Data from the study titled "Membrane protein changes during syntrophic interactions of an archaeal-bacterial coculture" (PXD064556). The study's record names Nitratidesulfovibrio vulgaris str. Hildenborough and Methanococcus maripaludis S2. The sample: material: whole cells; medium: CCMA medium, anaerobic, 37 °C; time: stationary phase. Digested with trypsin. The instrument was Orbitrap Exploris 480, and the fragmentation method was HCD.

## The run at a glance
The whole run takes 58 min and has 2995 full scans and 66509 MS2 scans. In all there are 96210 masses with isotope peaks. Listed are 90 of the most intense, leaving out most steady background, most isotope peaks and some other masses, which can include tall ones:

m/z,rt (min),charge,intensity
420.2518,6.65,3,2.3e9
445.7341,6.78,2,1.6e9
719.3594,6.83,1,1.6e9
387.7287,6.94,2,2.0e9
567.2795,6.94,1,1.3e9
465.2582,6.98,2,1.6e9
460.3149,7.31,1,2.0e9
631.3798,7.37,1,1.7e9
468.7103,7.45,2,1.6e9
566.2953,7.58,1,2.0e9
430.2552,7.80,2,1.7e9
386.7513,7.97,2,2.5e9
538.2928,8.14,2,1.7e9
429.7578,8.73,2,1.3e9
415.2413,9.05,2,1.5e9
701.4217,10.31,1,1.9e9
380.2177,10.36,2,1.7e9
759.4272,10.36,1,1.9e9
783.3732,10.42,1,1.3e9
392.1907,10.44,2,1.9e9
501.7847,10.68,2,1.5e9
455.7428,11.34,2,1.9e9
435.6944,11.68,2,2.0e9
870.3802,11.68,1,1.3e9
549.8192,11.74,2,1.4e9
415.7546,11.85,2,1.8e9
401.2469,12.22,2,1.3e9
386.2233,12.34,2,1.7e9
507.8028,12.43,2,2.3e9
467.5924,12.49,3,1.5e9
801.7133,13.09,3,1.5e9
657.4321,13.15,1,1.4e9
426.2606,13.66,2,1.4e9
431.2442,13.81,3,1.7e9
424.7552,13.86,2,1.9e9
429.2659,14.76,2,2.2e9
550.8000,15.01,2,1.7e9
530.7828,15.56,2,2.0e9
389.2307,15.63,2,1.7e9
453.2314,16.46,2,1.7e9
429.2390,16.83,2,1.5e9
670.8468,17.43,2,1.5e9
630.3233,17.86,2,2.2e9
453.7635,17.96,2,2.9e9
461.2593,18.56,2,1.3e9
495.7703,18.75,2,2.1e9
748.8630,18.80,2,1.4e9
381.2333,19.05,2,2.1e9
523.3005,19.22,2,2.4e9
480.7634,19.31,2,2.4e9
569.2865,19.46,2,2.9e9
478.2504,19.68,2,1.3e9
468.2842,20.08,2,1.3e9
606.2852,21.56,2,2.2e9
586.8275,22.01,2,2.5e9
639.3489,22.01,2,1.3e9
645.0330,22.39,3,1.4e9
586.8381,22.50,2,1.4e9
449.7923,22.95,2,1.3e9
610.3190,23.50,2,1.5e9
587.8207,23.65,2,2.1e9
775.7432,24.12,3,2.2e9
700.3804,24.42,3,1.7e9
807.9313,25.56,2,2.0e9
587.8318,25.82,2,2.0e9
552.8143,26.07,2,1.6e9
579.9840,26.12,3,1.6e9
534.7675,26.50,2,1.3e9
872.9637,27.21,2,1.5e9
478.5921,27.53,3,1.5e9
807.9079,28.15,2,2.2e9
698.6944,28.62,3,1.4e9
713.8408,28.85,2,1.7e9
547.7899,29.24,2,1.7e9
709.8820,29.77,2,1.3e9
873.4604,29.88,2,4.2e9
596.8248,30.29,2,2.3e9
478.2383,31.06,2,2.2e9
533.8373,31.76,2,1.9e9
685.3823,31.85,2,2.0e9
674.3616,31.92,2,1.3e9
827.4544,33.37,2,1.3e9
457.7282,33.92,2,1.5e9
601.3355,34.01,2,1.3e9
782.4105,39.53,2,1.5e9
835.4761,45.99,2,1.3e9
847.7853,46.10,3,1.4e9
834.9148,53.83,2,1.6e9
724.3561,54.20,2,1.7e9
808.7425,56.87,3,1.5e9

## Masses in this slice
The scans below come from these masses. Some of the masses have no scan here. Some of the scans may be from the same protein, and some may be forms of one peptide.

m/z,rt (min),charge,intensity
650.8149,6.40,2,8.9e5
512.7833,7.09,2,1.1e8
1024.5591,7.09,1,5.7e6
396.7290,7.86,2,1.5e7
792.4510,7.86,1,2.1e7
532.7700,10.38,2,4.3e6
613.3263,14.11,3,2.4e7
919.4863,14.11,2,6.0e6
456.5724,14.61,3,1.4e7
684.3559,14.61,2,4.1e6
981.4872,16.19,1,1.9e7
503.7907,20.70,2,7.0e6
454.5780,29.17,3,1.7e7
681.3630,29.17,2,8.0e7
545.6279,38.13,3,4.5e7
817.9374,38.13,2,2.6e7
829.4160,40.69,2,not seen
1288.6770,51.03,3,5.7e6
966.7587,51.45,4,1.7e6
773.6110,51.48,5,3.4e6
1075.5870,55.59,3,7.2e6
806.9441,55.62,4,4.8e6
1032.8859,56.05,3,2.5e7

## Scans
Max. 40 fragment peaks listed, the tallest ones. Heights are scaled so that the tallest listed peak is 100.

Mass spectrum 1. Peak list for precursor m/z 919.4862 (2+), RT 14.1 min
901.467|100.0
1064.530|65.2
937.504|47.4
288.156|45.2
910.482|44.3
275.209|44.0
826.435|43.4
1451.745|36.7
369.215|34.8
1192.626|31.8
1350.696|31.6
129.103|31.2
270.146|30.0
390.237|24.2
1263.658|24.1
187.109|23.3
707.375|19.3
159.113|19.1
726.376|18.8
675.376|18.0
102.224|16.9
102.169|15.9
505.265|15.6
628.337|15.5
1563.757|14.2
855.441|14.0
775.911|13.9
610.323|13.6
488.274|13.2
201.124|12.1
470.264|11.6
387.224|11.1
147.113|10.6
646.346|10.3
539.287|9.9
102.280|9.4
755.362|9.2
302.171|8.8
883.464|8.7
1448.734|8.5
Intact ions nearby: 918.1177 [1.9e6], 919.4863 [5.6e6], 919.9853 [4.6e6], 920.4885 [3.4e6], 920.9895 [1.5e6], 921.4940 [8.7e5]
Ranked matches:
* SVTVTSAKYPEGIDDKK	99%
Protein: Aspartate aminotransferase (aspC, Q6M080, Methanococcus maripaludis)
Identified fragments:
- 129.103: y1-H2O+
- 147.113: y1+
- 159.113: a2+
- 187.109: b2+
- 201.124: internal VT
- 270.146: b3-H2O+
- 275.209: y2+
- 288.156: b3+
- 302.171: internal TVT
- 369.215: b4-H2O+
- 387.224: b4+
- 390.237: y3+
- 470.264: b5-H2O+
- 488.274: b5+
- 505.265: y4+
- 628.337: b7-H2O+
- 646.346: b7+
- 675.376: y6+
- 726.376: y13++
- 775.911: y14++
- 826.435: y15++
- 883.464: y8-H2O+
- 901.467: y8+
- 910.482: precursor-H2O++
- 937.504: b9+
- 1064.530: y9+
- 1192.626: y10+
- 1263.658: y11+
- 1350.696: y12+
- 1448.734: b14+
- 1451.745: y13+
- 1563.757: b15+

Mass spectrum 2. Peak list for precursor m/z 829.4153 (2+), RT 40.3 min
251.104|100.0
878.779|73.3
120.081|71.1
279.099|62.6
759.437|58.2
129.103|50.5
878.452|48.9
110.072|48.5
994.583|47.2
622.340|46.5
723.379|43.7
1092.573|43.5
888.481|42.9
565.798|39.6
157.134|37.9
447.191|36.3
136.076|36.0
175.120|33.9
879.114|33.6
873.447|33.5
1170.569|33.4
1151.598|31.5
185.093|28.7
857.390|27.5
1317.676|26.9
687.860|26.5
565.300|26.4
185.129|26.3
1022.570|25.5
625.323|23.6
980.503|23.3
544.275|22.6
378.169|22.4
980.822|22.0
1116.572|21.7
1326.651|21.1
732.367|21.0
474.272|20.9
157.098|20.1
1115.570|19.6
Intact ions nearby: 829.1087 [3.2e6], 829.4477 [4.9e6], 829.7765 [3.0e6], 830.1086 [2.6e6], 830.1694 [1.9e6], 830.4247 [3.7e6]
Ranked matches:
* KSDYYKVEGNAVER	60%
Protein: Small ribosomal subunit protein eS31 (rps27ae, A6VJ78, Methanococcus maripaludis), if the peptide is right
Identified fragments:
- 136.076: immonium Y
- 175.120: y1+
- 474.272: y4+
- 873.447: y8+

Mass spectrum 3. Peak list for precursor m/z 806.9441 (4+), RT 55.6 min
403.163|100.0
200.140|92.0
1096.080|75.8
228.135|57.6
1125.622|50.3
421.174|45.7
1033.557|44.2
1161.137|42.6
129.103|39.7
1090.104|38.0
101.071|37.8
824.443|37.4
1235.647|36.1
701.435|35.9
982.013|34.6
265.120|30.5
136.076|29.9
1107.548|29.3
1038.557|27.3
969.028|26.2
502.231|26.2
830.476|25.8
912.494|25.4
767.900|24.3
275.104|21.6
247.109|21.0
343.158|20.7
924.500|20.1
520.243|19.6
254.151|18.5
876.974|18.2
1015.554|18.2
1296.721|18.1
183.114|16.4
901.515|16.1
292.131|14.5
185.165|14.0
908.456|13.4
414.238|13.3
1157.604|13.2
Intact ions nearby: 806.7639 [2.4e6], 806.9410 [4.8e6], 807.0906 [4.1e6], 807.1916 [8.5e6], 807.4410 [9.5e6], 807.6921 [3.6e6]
Ranked matches:
* EYQVLGTLAAIELAFKELGYNAEGGVAAAKK	99%
Protein: Aspartate aminotransferase (aspC, Q6M080, Methanococcus maripaludis)
Identified fragments:
- 101.071: immonium Q
- 129.103: y1-H2O+
- 136.076: immonium Y
- 200.140: internal AK
- 228.135: internal QV
- 265.120: a2+
- 275.104: b2-H2O+
- 292.131: internal YQ
- 403.163: b3-H2O+
- 421.174: b3+
- 502.231: b4-H2O+
- 520.243: b4+
- 701.435: y8+
- 830.476: y9+
- 876.974: y17++
- 901.515: y10+
- 912.494: y18++
- 969.028: y19++
- 1015.554: y11+
- 1033.557: y20++
- 1090.104: y21++
- 1125.622: y22++
- 1161.137: y23++
- 1235.647: y13+
- 1296.721: y26++

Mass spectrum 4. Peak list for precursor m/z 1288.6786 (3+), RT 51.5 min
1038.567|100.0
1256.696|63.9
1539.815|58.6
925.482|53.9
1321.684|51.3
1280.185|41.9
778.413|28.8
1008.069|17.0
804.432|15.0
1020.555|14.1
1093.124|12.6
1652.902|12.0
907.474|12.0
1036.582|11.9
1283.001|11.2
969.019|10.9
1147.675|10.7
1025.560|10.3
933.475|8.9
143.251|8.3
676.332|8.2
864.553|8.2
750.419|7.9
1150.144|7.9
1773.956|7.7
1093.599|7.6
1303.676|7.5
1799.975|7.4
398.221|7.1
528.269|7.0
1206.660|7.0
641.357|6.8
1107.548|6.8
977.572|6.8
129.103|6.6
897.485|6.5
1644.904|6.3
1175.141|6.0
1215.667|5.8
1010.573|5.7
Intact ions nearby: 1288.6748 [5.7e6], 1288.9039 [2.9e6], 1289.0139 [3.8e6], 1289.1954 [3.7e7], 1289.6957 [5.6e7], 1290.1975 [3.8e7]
Ranked matches:
* VGHMGSAKEYQVLGTLAAIELAFKELGYNAEGGVAAAK	60%
Protein: Aspartate aminotransferase (aspC, Q6M080, Methanococcus maripaludis), if the peptide is right
Identified fragments:
- 129.103: a2+
- 907.474: b18++
- 1107.548: y12+
- 1280.185: y26-H2O++
- 1283.001: precursor-NH3+++
- 1539.815: y30-H2O++
Looks chimeric with: EVALDLHFIPADPLLEKLGINME/2 at m/z 1289.19, with b5+ 528.269, y6+ 676.332, b7+ 778.413, y7+ 804.432, b8+ 925.482, y8+ 933.475, b9+ 1038.567, b11+ 1206.660, y11+ 1256.696, b12+ 1321.684, b15+ 1644.904, y15+ 1652.902

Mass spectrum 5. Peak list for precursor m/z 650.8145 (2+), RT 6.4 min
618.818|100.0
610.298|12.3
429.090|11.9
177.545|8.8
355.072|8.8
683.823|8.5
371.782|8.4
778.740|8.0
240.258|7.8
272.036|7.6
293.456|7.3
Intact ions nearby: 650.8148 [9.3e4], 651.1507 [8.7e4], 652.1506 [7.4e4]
Ranked matches:
* YVAEFSDDINK	35%
Protein: O-antigen/teichoic acid export membrane protein (HNP95_001258, A0A7J9PTQ5, Methanococcus maripaludis), if the peptide is right
Identified fragments:
- 610.298: b5+

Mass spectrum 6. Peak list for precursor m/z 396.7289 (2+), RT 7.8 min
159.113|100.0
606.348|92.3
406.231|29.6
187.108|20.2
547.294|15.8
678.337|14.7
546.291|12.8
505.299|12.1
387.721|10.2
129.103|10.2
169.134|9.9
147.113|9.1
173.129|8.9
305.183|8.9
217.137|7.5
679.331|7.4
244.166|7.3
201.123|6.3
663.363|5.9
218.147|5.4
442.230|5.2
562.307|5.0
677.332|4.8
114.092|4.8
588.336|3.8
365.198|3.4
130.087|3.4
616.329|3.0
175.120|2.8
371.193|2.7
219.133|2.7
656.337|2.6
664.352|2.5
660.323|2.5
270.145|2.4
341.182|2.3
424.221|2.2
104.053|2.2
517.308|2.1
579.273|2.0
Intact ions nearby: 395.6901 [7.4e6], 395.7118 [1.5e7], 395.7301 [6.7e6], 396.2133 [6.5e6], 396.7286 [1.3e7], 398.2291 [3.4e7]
Against scan 1, the neutral mass is about 1045.51 Da lighter. Recurring here: that scan's b2+ and y1+. Moved by the same mass: scan 1's y12+ to 305.183 (y3+ here), y13+ to 406.231 (y4+ here).
Ranked matches:
* SVTVTSAK	99%
Protein: Aspartate aminotransferase (aspC, Q6M080, Methanococcus maripaludis)
Identified fragments:
- 129.103: y1-H2O+
- 130.087: y1-NH3+
- 147.113: y1+
- 159.113: a2+
- 187.108: b2+
- 201.123: y2-NH3+
- 270.145: b3-H2O+
- 305.183: y3+
- 387.721: precursor-H2O++
- 406.231: y4+
- 505.299: y5+
- 588.336: y6-H2O+
- 606.348: y6+

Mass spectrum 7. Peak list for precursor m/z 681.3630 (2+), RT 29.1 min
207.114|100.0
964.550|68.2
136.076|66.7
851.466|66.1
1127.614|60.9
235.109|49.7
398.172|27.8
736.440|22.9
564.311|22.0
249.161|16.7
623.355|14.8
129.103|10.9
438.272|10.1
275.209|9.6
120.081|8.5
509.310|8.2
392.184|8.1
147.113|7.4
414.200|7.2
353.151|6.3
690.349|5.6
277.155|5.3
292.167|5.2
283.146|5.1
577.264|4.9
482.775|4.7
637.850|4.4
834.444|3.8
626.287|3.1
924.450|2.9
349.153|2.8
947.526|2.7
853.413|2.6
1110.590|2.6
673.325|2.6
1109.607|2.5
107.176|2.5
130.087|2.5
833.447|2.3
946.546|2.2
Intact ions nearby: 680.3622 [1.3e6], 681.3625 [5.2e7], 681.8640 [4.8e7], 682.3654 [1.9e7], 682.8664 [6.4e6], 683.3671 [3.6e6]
Ranked matches:
* SFYLDLNAYKK	99%
Protein: Aspartate aminotransferase (aspC, Q6M080, Methanococcus maripaludis)
Identified fragments:
- 120.081: immonium F
- 129.103: y1-H2O+
- 130.087: y1-NH3+
- 136.076: immonium Y
- 147.113: y1+
- 207.114: a2+
- 235.109: b2+
- 249.161: internal YL-CO
- 275.209: y2+
- 277.155: internal YL
- 292.167: internal YK
- 349.153: internal NAY
- 392.184: internal YLD
- 398.172: b3+
- 414.200: internal DLNA
- 438.272: y3+
- 482.775: y8++
- 509.310: y4+
- 564.311: y9++
- 623.355: y5+
- 626.287: b5+
- 637.850: y10++
- 736.440: y6+
- 833.447: y7-H2O+
- 834.444: y7-NH3+
- 851.466: y7+
- 853.413: b7+
- 924.450: b8+
- 946.546: y8-H2O+
- 947.526: y8-NH3+
- 964.550: y8+
- 1109.607: y9-H2O+
- 1110.590: y9-NH3+
- 1127.614: y9+

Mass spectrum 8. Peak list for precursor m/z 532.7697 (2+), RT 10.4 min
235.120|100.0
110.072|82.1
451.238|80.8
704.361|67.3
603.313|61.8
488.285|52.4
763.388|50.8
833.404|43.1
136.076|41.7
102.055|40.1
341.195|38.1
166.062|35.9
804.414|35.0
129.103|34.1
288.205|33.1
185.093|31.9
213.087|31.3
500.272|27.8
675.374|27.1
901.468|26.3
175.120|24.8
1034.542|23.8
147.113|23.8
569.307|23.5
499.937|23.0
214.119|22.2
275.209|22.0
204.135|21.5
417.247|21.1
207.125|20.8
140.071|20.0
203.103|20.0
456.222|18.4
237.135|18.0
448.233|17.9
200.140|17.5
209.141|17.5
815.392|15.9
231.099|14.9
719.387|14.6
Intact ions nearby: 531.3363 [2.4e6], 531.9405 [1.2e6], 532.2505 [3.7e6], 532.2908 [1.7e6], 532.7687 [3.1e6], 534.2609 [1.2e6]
Relative to scan 1, this peptide measures about 773.43 Da lighter. Shared peaks include scan 1's y1+, y2+, y6+ and y8+.
Ranked matches:
* YPEGIDDKK	99%
Protein: Aspartate aminotransferase (aspC, Q6M080, Methanococcus maripaludis)
Identified fragments:
- 102.055: immonium E
- 129.103: y1-H2O+
- 136.076: immonium Y
- 147.113: y1+
- 275.209: y2+
- 451.238: y8++
- 675.374: y6+
- 804.414: y7+
- 901.468: y8+
Looks chimeric with: ETETDAEIR/2 at m/z 532.25, with y1+ 175.120, b2+ 231.099, y2+ 288.205, y3+ 417.247, y4+ 488.285, y5+ 603.313, y6+ 704.361, y7+ 833.404

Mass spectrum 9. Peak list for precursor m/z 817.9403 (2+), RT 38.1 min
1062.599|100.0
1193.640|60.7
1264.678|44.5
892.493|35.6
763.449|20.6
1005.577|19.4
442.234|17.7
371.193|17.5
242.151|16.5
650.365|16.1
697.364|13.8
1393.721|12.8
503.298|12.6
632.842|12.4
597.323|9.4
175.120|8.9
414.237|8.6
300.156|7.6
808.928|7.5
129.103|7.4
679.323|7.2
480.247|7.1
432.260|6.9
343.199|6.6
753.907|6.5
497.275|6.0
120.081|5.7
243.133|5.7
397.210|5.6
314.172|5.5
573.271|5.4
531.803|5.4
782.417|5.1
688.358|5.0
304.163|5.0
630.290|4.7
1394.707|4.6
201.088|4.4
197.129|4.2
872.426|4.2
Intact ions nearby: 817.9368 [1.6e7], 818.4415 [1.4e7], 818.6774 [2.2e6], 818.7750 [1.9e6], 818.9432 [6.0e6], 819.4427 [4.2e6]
Ranked matches:
* AGLEAMGLELFAKER	99%
Protein: Aspartate aminotransferase (aspC, Q6M080, Methanococcus maripaludis)
Identified fragments:
- 120.081: immonium F
- 175.120: y1+
- 201.088: internal EA
- 242.151: b3+
- 243.133: internal LE
- 300.156: internal GLE
- 304.163: y2+
- 314.172: internal LEA
- 343.199: a4+
- 371.193: b4+
- 414.237: a5+
- 432.260: y3+
- 442.234: b5+
- 503.298: y4+
- 531.803: y9++
- 573.271: b6+
- 597.323: y10++
- 630.290: b7+
- 632.842: y11++
- 650.365: y5+
- 688.358: y12-H2O++
- 697.364: y12++
- 753.907: y13++
- 763.449: y6+
- 782.417: y14++
- 808.928: precursor-H2O++
- 872.426: b9+
- 892.493: y7+
- 1005.577: y8+
- 1062.599: y9+
- 1193.640: y10+
- 1264.678: y11+
- 1393.721: y12+

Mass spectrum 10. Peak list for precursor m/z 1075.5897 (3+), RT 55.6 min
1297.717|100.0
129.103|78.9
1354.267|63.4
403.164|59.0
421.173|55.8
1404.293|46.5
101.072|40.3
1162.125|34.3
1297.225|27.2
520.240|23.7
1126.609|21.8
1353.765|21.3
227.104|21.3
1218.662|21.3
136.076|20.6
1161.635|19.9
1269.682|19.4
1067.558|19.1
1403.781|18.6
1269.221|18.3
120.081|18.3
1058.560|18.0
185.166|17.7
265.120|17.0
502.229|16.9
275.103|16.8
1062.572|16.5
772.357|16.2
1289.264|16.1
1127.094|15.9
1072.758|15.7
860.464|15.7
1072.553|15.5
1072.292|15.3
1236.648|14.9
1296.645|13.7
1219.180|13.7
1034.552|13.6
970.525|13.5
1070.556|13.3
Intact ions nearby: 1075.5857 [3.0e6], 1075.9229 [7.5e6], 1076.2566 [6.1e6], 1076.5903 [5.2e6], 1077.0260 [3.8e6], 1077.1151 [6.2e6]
Ranked matches:
* EYQVLGTLAAIELAFKELGYNAEGGVAAAKK	60%
Protein: Aspartate aminotransferase (aspC, Q6M080, Methanococcus maripaludis), if the peptide is right
Identified fragments:
- 101.072: immonium Q
- 120.081: immonium F
- 129.103: y1-H2O+
- 136.076: immonium Y
- 265.120: a2+
- 275.103: b2-H2O+
- 403.164: b3-H2O+
- 421.173: b3+
- 502.229: b4-H2O+
- 520.240: b4+

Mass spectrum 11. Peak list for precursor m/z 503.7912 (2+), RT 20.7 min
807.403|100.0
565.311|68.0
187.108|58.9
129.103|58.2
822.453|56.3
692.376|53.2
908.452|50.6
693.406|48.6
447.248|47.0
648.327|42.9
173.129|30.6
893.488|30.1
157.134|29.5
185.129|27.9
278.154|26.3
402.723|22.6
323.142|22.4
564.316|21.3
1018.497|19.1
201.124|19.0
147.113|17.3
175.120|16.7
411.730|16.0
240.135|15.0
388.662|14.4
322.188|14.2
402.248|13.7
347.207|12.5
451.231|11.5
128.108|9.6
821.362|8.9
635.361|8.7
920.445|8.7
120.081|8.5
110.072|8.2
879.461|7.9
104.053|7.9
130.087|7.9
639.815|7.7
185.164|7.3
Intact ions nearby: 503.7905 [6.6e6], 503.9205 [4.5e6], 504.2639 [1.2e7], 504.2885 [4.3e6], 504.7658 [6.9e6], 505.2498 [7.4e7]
Ranked matches:
* LAEKYNIR	99%
Protein: Aspartate aminotransferase (aspC, Q6M080, Methanococcus maripaludis)
Identified fragments:
- 157.134: a2+
- 175.120: y1+
- 185.129: b2+
- 347.207: y5++
- 402.248: y3+
- 402.723: y6-H2O++
- 411.730: y6++
- 447.248: y7++
- 565.311: y4+
- 693.406: y5+
- 822.453: y6+
- 893.488: y7+

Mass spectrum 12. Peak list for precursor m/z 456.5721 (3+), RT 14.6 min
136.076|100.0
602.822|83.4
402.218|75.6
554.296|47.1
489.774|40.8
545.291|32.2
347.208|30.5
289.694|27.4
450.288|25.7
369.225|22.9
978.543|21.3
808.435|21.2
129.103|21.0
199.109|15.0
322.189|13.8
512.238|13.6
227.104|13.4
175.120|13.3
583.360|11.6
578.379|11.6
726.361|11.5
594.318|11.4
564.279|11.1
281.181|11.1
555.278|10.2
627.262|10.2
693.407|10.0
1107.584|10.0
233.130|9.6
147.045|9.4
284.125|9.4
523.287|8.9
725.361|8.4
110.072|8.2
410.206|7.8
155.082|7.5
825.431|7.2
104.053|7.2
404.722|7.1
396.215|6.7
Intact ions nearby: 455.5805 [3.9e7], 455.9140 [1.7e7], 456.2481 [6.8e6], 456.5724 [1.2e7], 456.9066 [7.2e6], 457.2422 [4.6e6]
Compared with scan 8, the neutral mass is about 303.17 Da heavier. Moved by the same mass, divided by the ion's charge: that scan's y1+ to 450.288 (y3+ here), y2+ to 578.379 (y4+ here), y6+ to 978.543 (y8+ here), y7+ to 1107.584 (y9+ here), y8++ to 602.822 (y10++ here).
Ranked matches:
* YPEGIDDKKFR	99%
Protein: Aspartate aminotransferase (aspC, Q6M080, Methanococcus maripaludis)
Identified fragments:
- 136.076: immonium Y
- 175.120: y1+
- 199.109: internal PE-CO
- 227.104: internal PE
- 233.130: a2+
- 281.181: y4-NH3++
- 284.125: internal PEG
- 289.694: y4++
- 322.189: y2+
- 347.208: y5++
- 402.218: y10+++
- 404.722: y6++
- 450.288: y3+
- 489.774: y8++
- 512.238: internal PEGID
- 545.291: y9-H2O++
- 554.296: y9++
- 578.379: y4+
- 602.822: y10++
- 627.262: internal PEGIDD
- 693.407: y5+
- 808.435: y6+
- 978.543: y8+
- 1107.584: y9+

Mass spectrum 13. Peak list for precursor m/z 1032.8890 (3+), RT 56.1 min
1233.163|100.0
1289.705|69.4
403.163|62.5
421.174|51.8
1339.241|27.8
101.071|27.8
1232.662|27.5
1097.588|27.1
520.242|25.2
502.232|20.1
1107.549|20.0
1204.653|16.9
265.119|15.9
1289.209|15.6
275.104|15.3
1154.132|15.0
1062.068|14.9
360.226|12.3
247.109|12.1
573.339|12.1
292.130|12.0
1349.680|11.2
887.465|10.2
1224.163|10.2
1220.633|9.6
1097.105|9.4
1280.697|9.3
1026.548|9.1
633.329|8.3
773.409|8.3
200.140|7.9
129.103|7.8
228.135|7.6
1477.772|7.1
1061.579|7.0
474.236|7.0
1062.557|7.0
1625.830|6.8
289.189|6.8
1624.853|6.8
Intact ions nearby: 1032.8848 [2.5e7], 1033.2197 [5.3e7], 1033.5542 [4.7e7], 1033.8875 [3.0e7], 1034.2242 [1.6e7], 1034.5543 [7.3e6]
Compared with scan 3, the neutral mass is about 128.10 Da lighter. The peaks in common include that scan's b3+ and b4+. Shifted by that mass, divided by the ion's charge: scan 3's y8+ to 573.339 (y7+ here), y11+ to 887.465 (y10+ here), y13+ to 1107.549 (y12+ here), y26++ to 1232.662 (y25++ here).
Ranked matches:
* EYQVLGTLAAIELAFKELGYNAEGGVAAAK	90%
Protein: Aspartate aminotransferase (aspC, Q6M080, Methanococcus maripaludis)
Identified fragments:
- 101.071: immonium Q
- 129.103: y1-H2O+
- 200.140: y2-H2O+
- 228.135: internal QV
- 265.119: a2+
- 275.104: b2-H2O+
- 289.189: y3+
- 292.130: internal YQ
- 360.226: y4+
- 403.163: b3-H2O+
- 421.174: b3+
- 502.232: b4-H2O+
- 520.242: b4+
- 573.339: y7+
- 633.329: b5+
- 887.465: y10+
- 1107.549: y12+
- 1220.633: y13+
- 1232.662: y25++
- 1280.697: y26-NH3++
- 1289.209: y26++
- 1349.680: y14+
- 1477.772: y15+
- 1624.853: y16+

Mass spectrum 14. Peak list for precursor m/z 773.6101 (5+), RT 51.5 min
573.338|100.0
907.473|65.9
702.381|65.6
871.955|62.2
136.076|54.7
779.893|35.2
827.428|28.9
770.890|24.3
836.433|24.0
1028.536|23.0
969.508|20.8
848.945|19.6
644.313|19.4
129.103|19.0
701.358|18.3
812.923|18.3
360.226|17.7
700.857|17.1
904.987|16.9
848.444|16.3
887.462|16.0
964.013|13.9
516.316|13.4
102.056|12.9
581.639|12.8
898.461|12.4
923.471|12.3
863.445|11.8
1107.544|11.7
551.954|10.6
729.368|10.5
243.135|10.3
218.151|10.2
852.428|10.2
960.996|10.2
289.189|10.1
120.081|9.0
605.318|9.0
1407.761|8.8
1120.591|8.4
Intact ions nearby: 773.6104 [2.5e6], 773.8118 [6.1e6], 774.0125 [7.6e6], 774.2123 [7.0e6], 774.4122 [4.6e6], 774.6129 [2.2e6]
Compared with scan 13, the neutral mass is about 767.37 Da heavier. Recurring here: that scan's y3+, y4+, y7+, y10+ and y12+.
Ranked matches:
* VGHMGSAKEYQVLGTLAAIELAFKELGYNAEGGVAAAK	99%
Protein: Aspartate aminotransferase (aspC, Q6M080, Methanococcus maripaludis)
Identified fragments:
- 102.056: immonium E
- 120.081: immonium F
- 129.103: a2+
- 136.076: immonium Y
- 218.151: y2+
- 243.135: internal IE
- 289.189: y3+
- 360.226: y4+
- 516.316: y6+
- 573.338: y7+
- 581.639: b17+++
- 605.318: b18+++
- 644.313: b12++
- 700.857: b13++
- 701.358: b13++ 13C
- 702.381: y8+
- 729.368: b14++
- 770.890: b15-H2O++
- 779.893: b15++
- 812.923: y16++
- 827.428: b16-H2O++
- 836.433: b16++
- 848.444: y17++
- 848.945: y17++ 13C
- 863.445: b17-NH3++
- 871.955: b17++
- 887.462: y10+
- 898.461: b18-H2O++
- 904.987: y18++
- 907.473: b18++
- 960.996: y19-NH3++
- 964.013: b19++
- 969.508: y19++
- 1028.536: b20++
- 1107.544: y12+
- 1120.591: b22++
- 1407.761: b27++

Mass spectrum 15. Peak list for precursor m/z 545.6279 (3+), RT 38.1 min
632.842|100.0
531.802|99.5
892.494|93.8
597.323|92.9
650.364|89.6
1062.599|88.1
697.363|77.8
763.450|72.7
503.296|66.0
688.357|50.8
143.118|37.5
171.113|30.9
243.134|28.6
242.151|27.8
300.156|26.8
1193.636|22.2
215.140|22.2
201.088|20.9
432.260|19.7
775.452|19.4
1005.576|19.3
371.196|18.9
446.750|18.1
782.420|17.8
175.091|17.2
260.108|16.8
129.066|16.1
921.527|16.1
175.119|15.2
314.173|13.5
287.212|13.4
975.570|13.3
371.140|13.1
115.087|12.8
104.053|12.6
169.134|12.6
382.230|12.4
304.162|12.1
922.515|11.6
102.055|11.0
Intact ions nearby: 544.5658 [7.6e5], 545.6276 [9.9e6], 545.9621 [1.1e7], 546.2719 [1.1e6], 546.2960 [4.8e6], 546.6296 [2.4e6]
Same neutral mass as scan 9, at another charge and at about the same time. The peaks in common include that scan's y8+, y9+, y9++, y10+, y10++, y11++, y12++ and y14++.
Ranked matches:
* AGLEAMGLELFAKER	99%
Protein: Aspartate aminotransferase (aspC, Q6M080, Methanococcus maripaludis)
Identified fragments:
- 102.055: immonium E
- 104.053: immonium M
- 129.066: b2+
- 143.118: internal GL-CO
- 171.113: internal GL
- 175.119: y1+
- 201.088: internal EA
- 215.140: internal LE-CO
- 242.151: b3+
- 243.134: internal LE
- 260.108: internal AMG
- 300.156: internal GLE
- 304.162: y2+
- 314.173: internal LEA
- 371.196: b4+
- 382.230: y6++
- 432.260: y3+
- 446.750: y7++
- 503.296: y4+
- 531.802: y9++
- 597.323: y10++
- 632.842: y11++
- 650.364: y5+
- 688.357: y12-H2O++
- 697.363: y12++
- 763.450: y6+
- 782.420: y14++
- 892.494: y7+
- 1005.576: y8+
- 1062.599: y9+
- 1193.636: y10+

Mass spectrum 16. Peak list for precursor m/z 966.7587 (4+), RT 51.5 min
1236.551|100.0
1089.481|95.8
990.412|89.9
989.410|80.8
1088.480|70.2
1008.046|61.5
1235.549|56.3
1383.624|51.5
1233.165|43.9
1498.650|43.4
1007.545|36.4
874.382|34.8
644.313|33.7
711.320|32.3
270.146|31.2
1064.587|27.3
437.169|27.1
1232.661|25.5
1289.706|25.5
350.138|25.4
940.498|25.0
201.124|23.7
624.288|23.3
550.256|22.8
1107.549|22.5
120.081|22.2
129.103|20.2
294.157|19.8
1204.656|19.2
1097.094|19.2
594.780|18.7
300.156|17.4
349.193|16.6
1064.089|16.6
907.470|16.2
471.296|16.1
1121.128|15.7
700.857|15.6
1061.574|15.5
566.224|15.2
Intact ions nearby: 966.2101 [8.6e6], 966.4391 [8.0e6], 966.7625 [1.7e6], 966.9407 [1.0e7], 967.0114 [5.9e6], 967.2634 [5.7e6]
Same neutral mass as scan 14, in a different charge state and at about the same time. The peaks in common include that scan's b12++, b13++, b18++ and y12+.
Ranked matches:
* VGHMGSAKEYQVLGTLAAIELAFKELGYNAEGGVAAAK	60%
Protein: Aspartate aminotransferase (aspC, Q6M080, Methanococcus maripaludis), if the peptide is right
Identified fragments:
- 120.081: immonium F
- 129.103: a2+
- 201.124: y2-NH3+
- 294.157: b3+
- 594.780: b11++
- 644.313: b12++
- 700.857: b13++
- 907.470: b18++
- 1061.574: y21++
- 1097.094: y22++
- 1107.549: y12+
- 1232.661: y25++
- 1233.165: y25++ 13C
Looks chimeric with: ISSFDFFVDYSGSMAMK/2 at m/z 966.44, with y3+ 349.193, b5+ 550.256, y6+ 624.288, y7+ 711.320, y8+ 874.382, y9+ 989.410, y10+ 1088.480, y11+ 1235.549

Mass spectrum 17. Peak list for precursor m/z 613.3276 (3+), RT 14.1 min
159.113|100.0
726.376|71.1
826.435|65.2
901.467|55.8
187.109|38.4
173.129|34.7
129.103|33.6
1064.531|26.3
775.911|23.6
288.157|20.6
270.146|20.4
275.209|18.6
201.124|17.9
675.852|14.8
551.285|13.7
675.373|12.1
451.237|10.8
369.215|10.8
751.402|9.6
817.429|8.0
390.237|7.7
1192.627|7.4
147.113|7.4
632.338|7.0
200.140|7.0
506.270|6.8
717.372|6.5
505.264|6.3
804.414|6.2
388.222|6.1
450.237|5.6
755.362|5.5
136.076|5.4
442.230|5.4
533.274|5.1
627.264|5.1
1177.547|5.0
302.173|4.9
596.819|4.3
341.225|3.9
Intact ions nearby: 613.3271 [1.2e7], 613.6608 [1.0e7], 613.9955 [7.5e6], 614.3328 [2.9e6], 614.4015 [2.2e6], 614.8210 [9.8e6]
The same neutral mass as scan 1, at another charge and at about the same time. The peaks in common include that scan's y4+, y6+, y8+, y9+, y10+, y13++, y14++ and y15++.
Ranked matches:
* SVTVTSAKYPEGIDDKK	99%
Protein: Aspartate aminotransferase (aspC, Q6M080, Methanococcus maripaludis)
Identified fragments:
- 129.103: y1-H2O+
- 136.076: immonium Y
- 147.113: y1+
- 159.113: a2+
- 173.129: internal VT-CO
- 187.109: b2+
- 200.140: internal AK
- 201.124: internal VT
- 270.146: b3-H2O+
- 275.209: y2+
- 288.157: b3+
- 302.173: internal TVT
- 369.215: b4-H2O+
- 388.222: internal TSAK
- 390.237: y3+
- 442.230: y8-H2O++
- 450.237: internal SAKY
- 451.237: y8++
- 505.264: y4+
- 596.819: y10++
- 627.264: internal PEGIDD
- 632.338: y11++
- 675.373: y6+
- 675.852: y12++
- 717.372: y13-H2O++
- 726.376: y13++
- 775.911: y14++
- 804.414: y7+
- 817.429: y15-H2O++
- 826.435: y15++
- 901.467: y8+
- 1064.531: y9+
- 1192.627: y10+

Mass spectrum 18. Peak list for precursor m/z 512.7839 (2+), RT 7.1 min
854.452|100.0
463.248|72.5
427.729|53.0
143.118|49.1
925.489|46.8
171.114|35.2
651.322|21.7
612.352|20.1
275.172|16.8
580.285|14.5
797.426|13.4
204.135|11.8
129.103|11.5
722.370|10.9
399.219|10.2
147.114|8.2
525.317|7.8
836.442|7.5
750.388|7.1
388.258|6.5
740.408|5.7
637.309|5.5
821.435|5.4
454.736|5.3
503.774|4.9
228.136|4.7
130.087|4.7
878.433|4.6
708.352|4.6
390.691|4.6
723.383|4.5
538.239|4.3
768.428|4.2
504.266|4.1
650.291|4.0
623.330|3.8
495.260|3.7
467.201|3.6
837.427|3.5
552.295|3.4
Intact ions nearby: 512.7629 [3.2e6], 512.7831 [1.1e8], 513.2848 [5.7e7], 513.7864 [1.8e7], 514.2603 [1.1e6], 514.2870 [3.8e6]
Ranked matches:
* VAGGQSHLAGK	99%
Protein: Aspartate aminotransferase (aspC, Q6M080, Methanococcus maripaludis)
Identified fragments:
- 129.103: y1-H2O+
- 130.087: y1-NH3+
- 143.118: a2+
- 147.114: y1+
- 171.114: b2+
- 204.135: y2+
- 228.136: b3+
- 275.172: y3+
- 388.258: y4+
- 399.219: y8++
- 427.729: y9++
- 454.736: y10-NH3++
- 463.248: y10++
- 503.774: precursor-H2O++
- 504.266: precursor-NH3++
- 525.317: y5+
- 612.352: y6+
- 637.309: b7+
- 723.383: y7-NH3+
- 740.408: y7+
- 750.388: b8+
- 797.426: y8+
- 821.435: b9+
- 836.442: y9-H2O+
- 837.427: y9-NH3+
- 854.452: y9+
- 925.489: y10+

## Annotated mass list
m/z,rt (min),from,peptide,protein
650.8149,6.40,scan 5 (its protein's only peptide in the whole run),YVAEFSDDINK (only a guess),"O-antigen/teichoic acid export membrane protein (A0A7J9PTQ5), if the peptide is right (rests on one peptide)"
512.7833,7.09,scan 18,VAGGQSHLAGK,aspC
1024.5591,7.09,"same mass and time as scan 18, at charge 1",VAGGQSHLAGK,aspC
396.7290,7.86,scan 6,SVTVTSAK,aspC
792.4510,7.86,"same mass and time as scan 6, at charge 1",SVTVTSAK,aspC
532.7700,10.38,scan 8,YPEGIDDKK,aspC
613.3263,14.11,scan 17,SVTVTSAKYPEGIDDKK,aspC
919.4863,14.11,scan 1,SVTVTSAKYPEGIDDKK,aspC
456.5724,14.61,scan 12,YPEGIDDKKFR,aspC
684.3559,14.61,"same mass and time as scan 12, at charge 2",YPEGIDDKKFR,aspC
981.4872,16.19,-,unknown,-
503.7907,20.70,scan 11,LAEKYNIR,aspC
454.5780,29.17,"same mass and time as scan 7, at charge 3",SFYLDLNAYKK,aspC
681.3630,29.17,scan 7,SFYLDLNAYKK,aspC
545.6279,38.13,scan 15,AGLEAMGLELFAKER,aspC
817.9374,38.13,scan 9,AGLEAMGLELFAKER,aspC
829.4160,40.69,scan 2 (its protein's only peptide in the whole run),KSDYYKVEGNAVER (uncertain),"rps27ae, if the peptide is right (rests on one peptide)"
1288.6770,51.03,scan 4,VGHMGSAKEYQVLGTLAAIELAFKELGYNAEGGVAAAK (uncertain),"aspC, if the peptide is right"
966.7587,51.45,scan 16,VGHMGSAKEYQVLGTLAAIELAFKELGYNAEGGVAAAK (uncertain),"aspC, if the peptide is right"
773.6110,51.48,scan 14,VGHMGSAKEYQVLGTLAAIELAFKELGYNAEGGVAAAK,aspC
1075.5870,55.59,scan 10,EYQVLGTLAAIELAFKELGYNAEGGVAAAKK (uncertain),"aspC, if the peptide is right"
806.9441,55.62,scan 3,EYQVLGTLAAIELAFKELGYNAEGGVAAAKK,aspC
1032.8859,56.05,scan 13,EYQVLGTLAAIELAFKELGYNAEGGVAAAK,aspC

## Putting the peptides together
- Scans 1, 3, 6, 7, 8, 9, 11, 12, 13, 14, 15, 17 and 18: 11 peptides of Aspartate aminotransferase (aspC, Q6M080, Methanococcus maripaludis). These scans cover residues 222-232, 280-294, 297-315, 318-336 and 340-378 of its 382 residues. Scans 4, 10 and 16 may belong here too.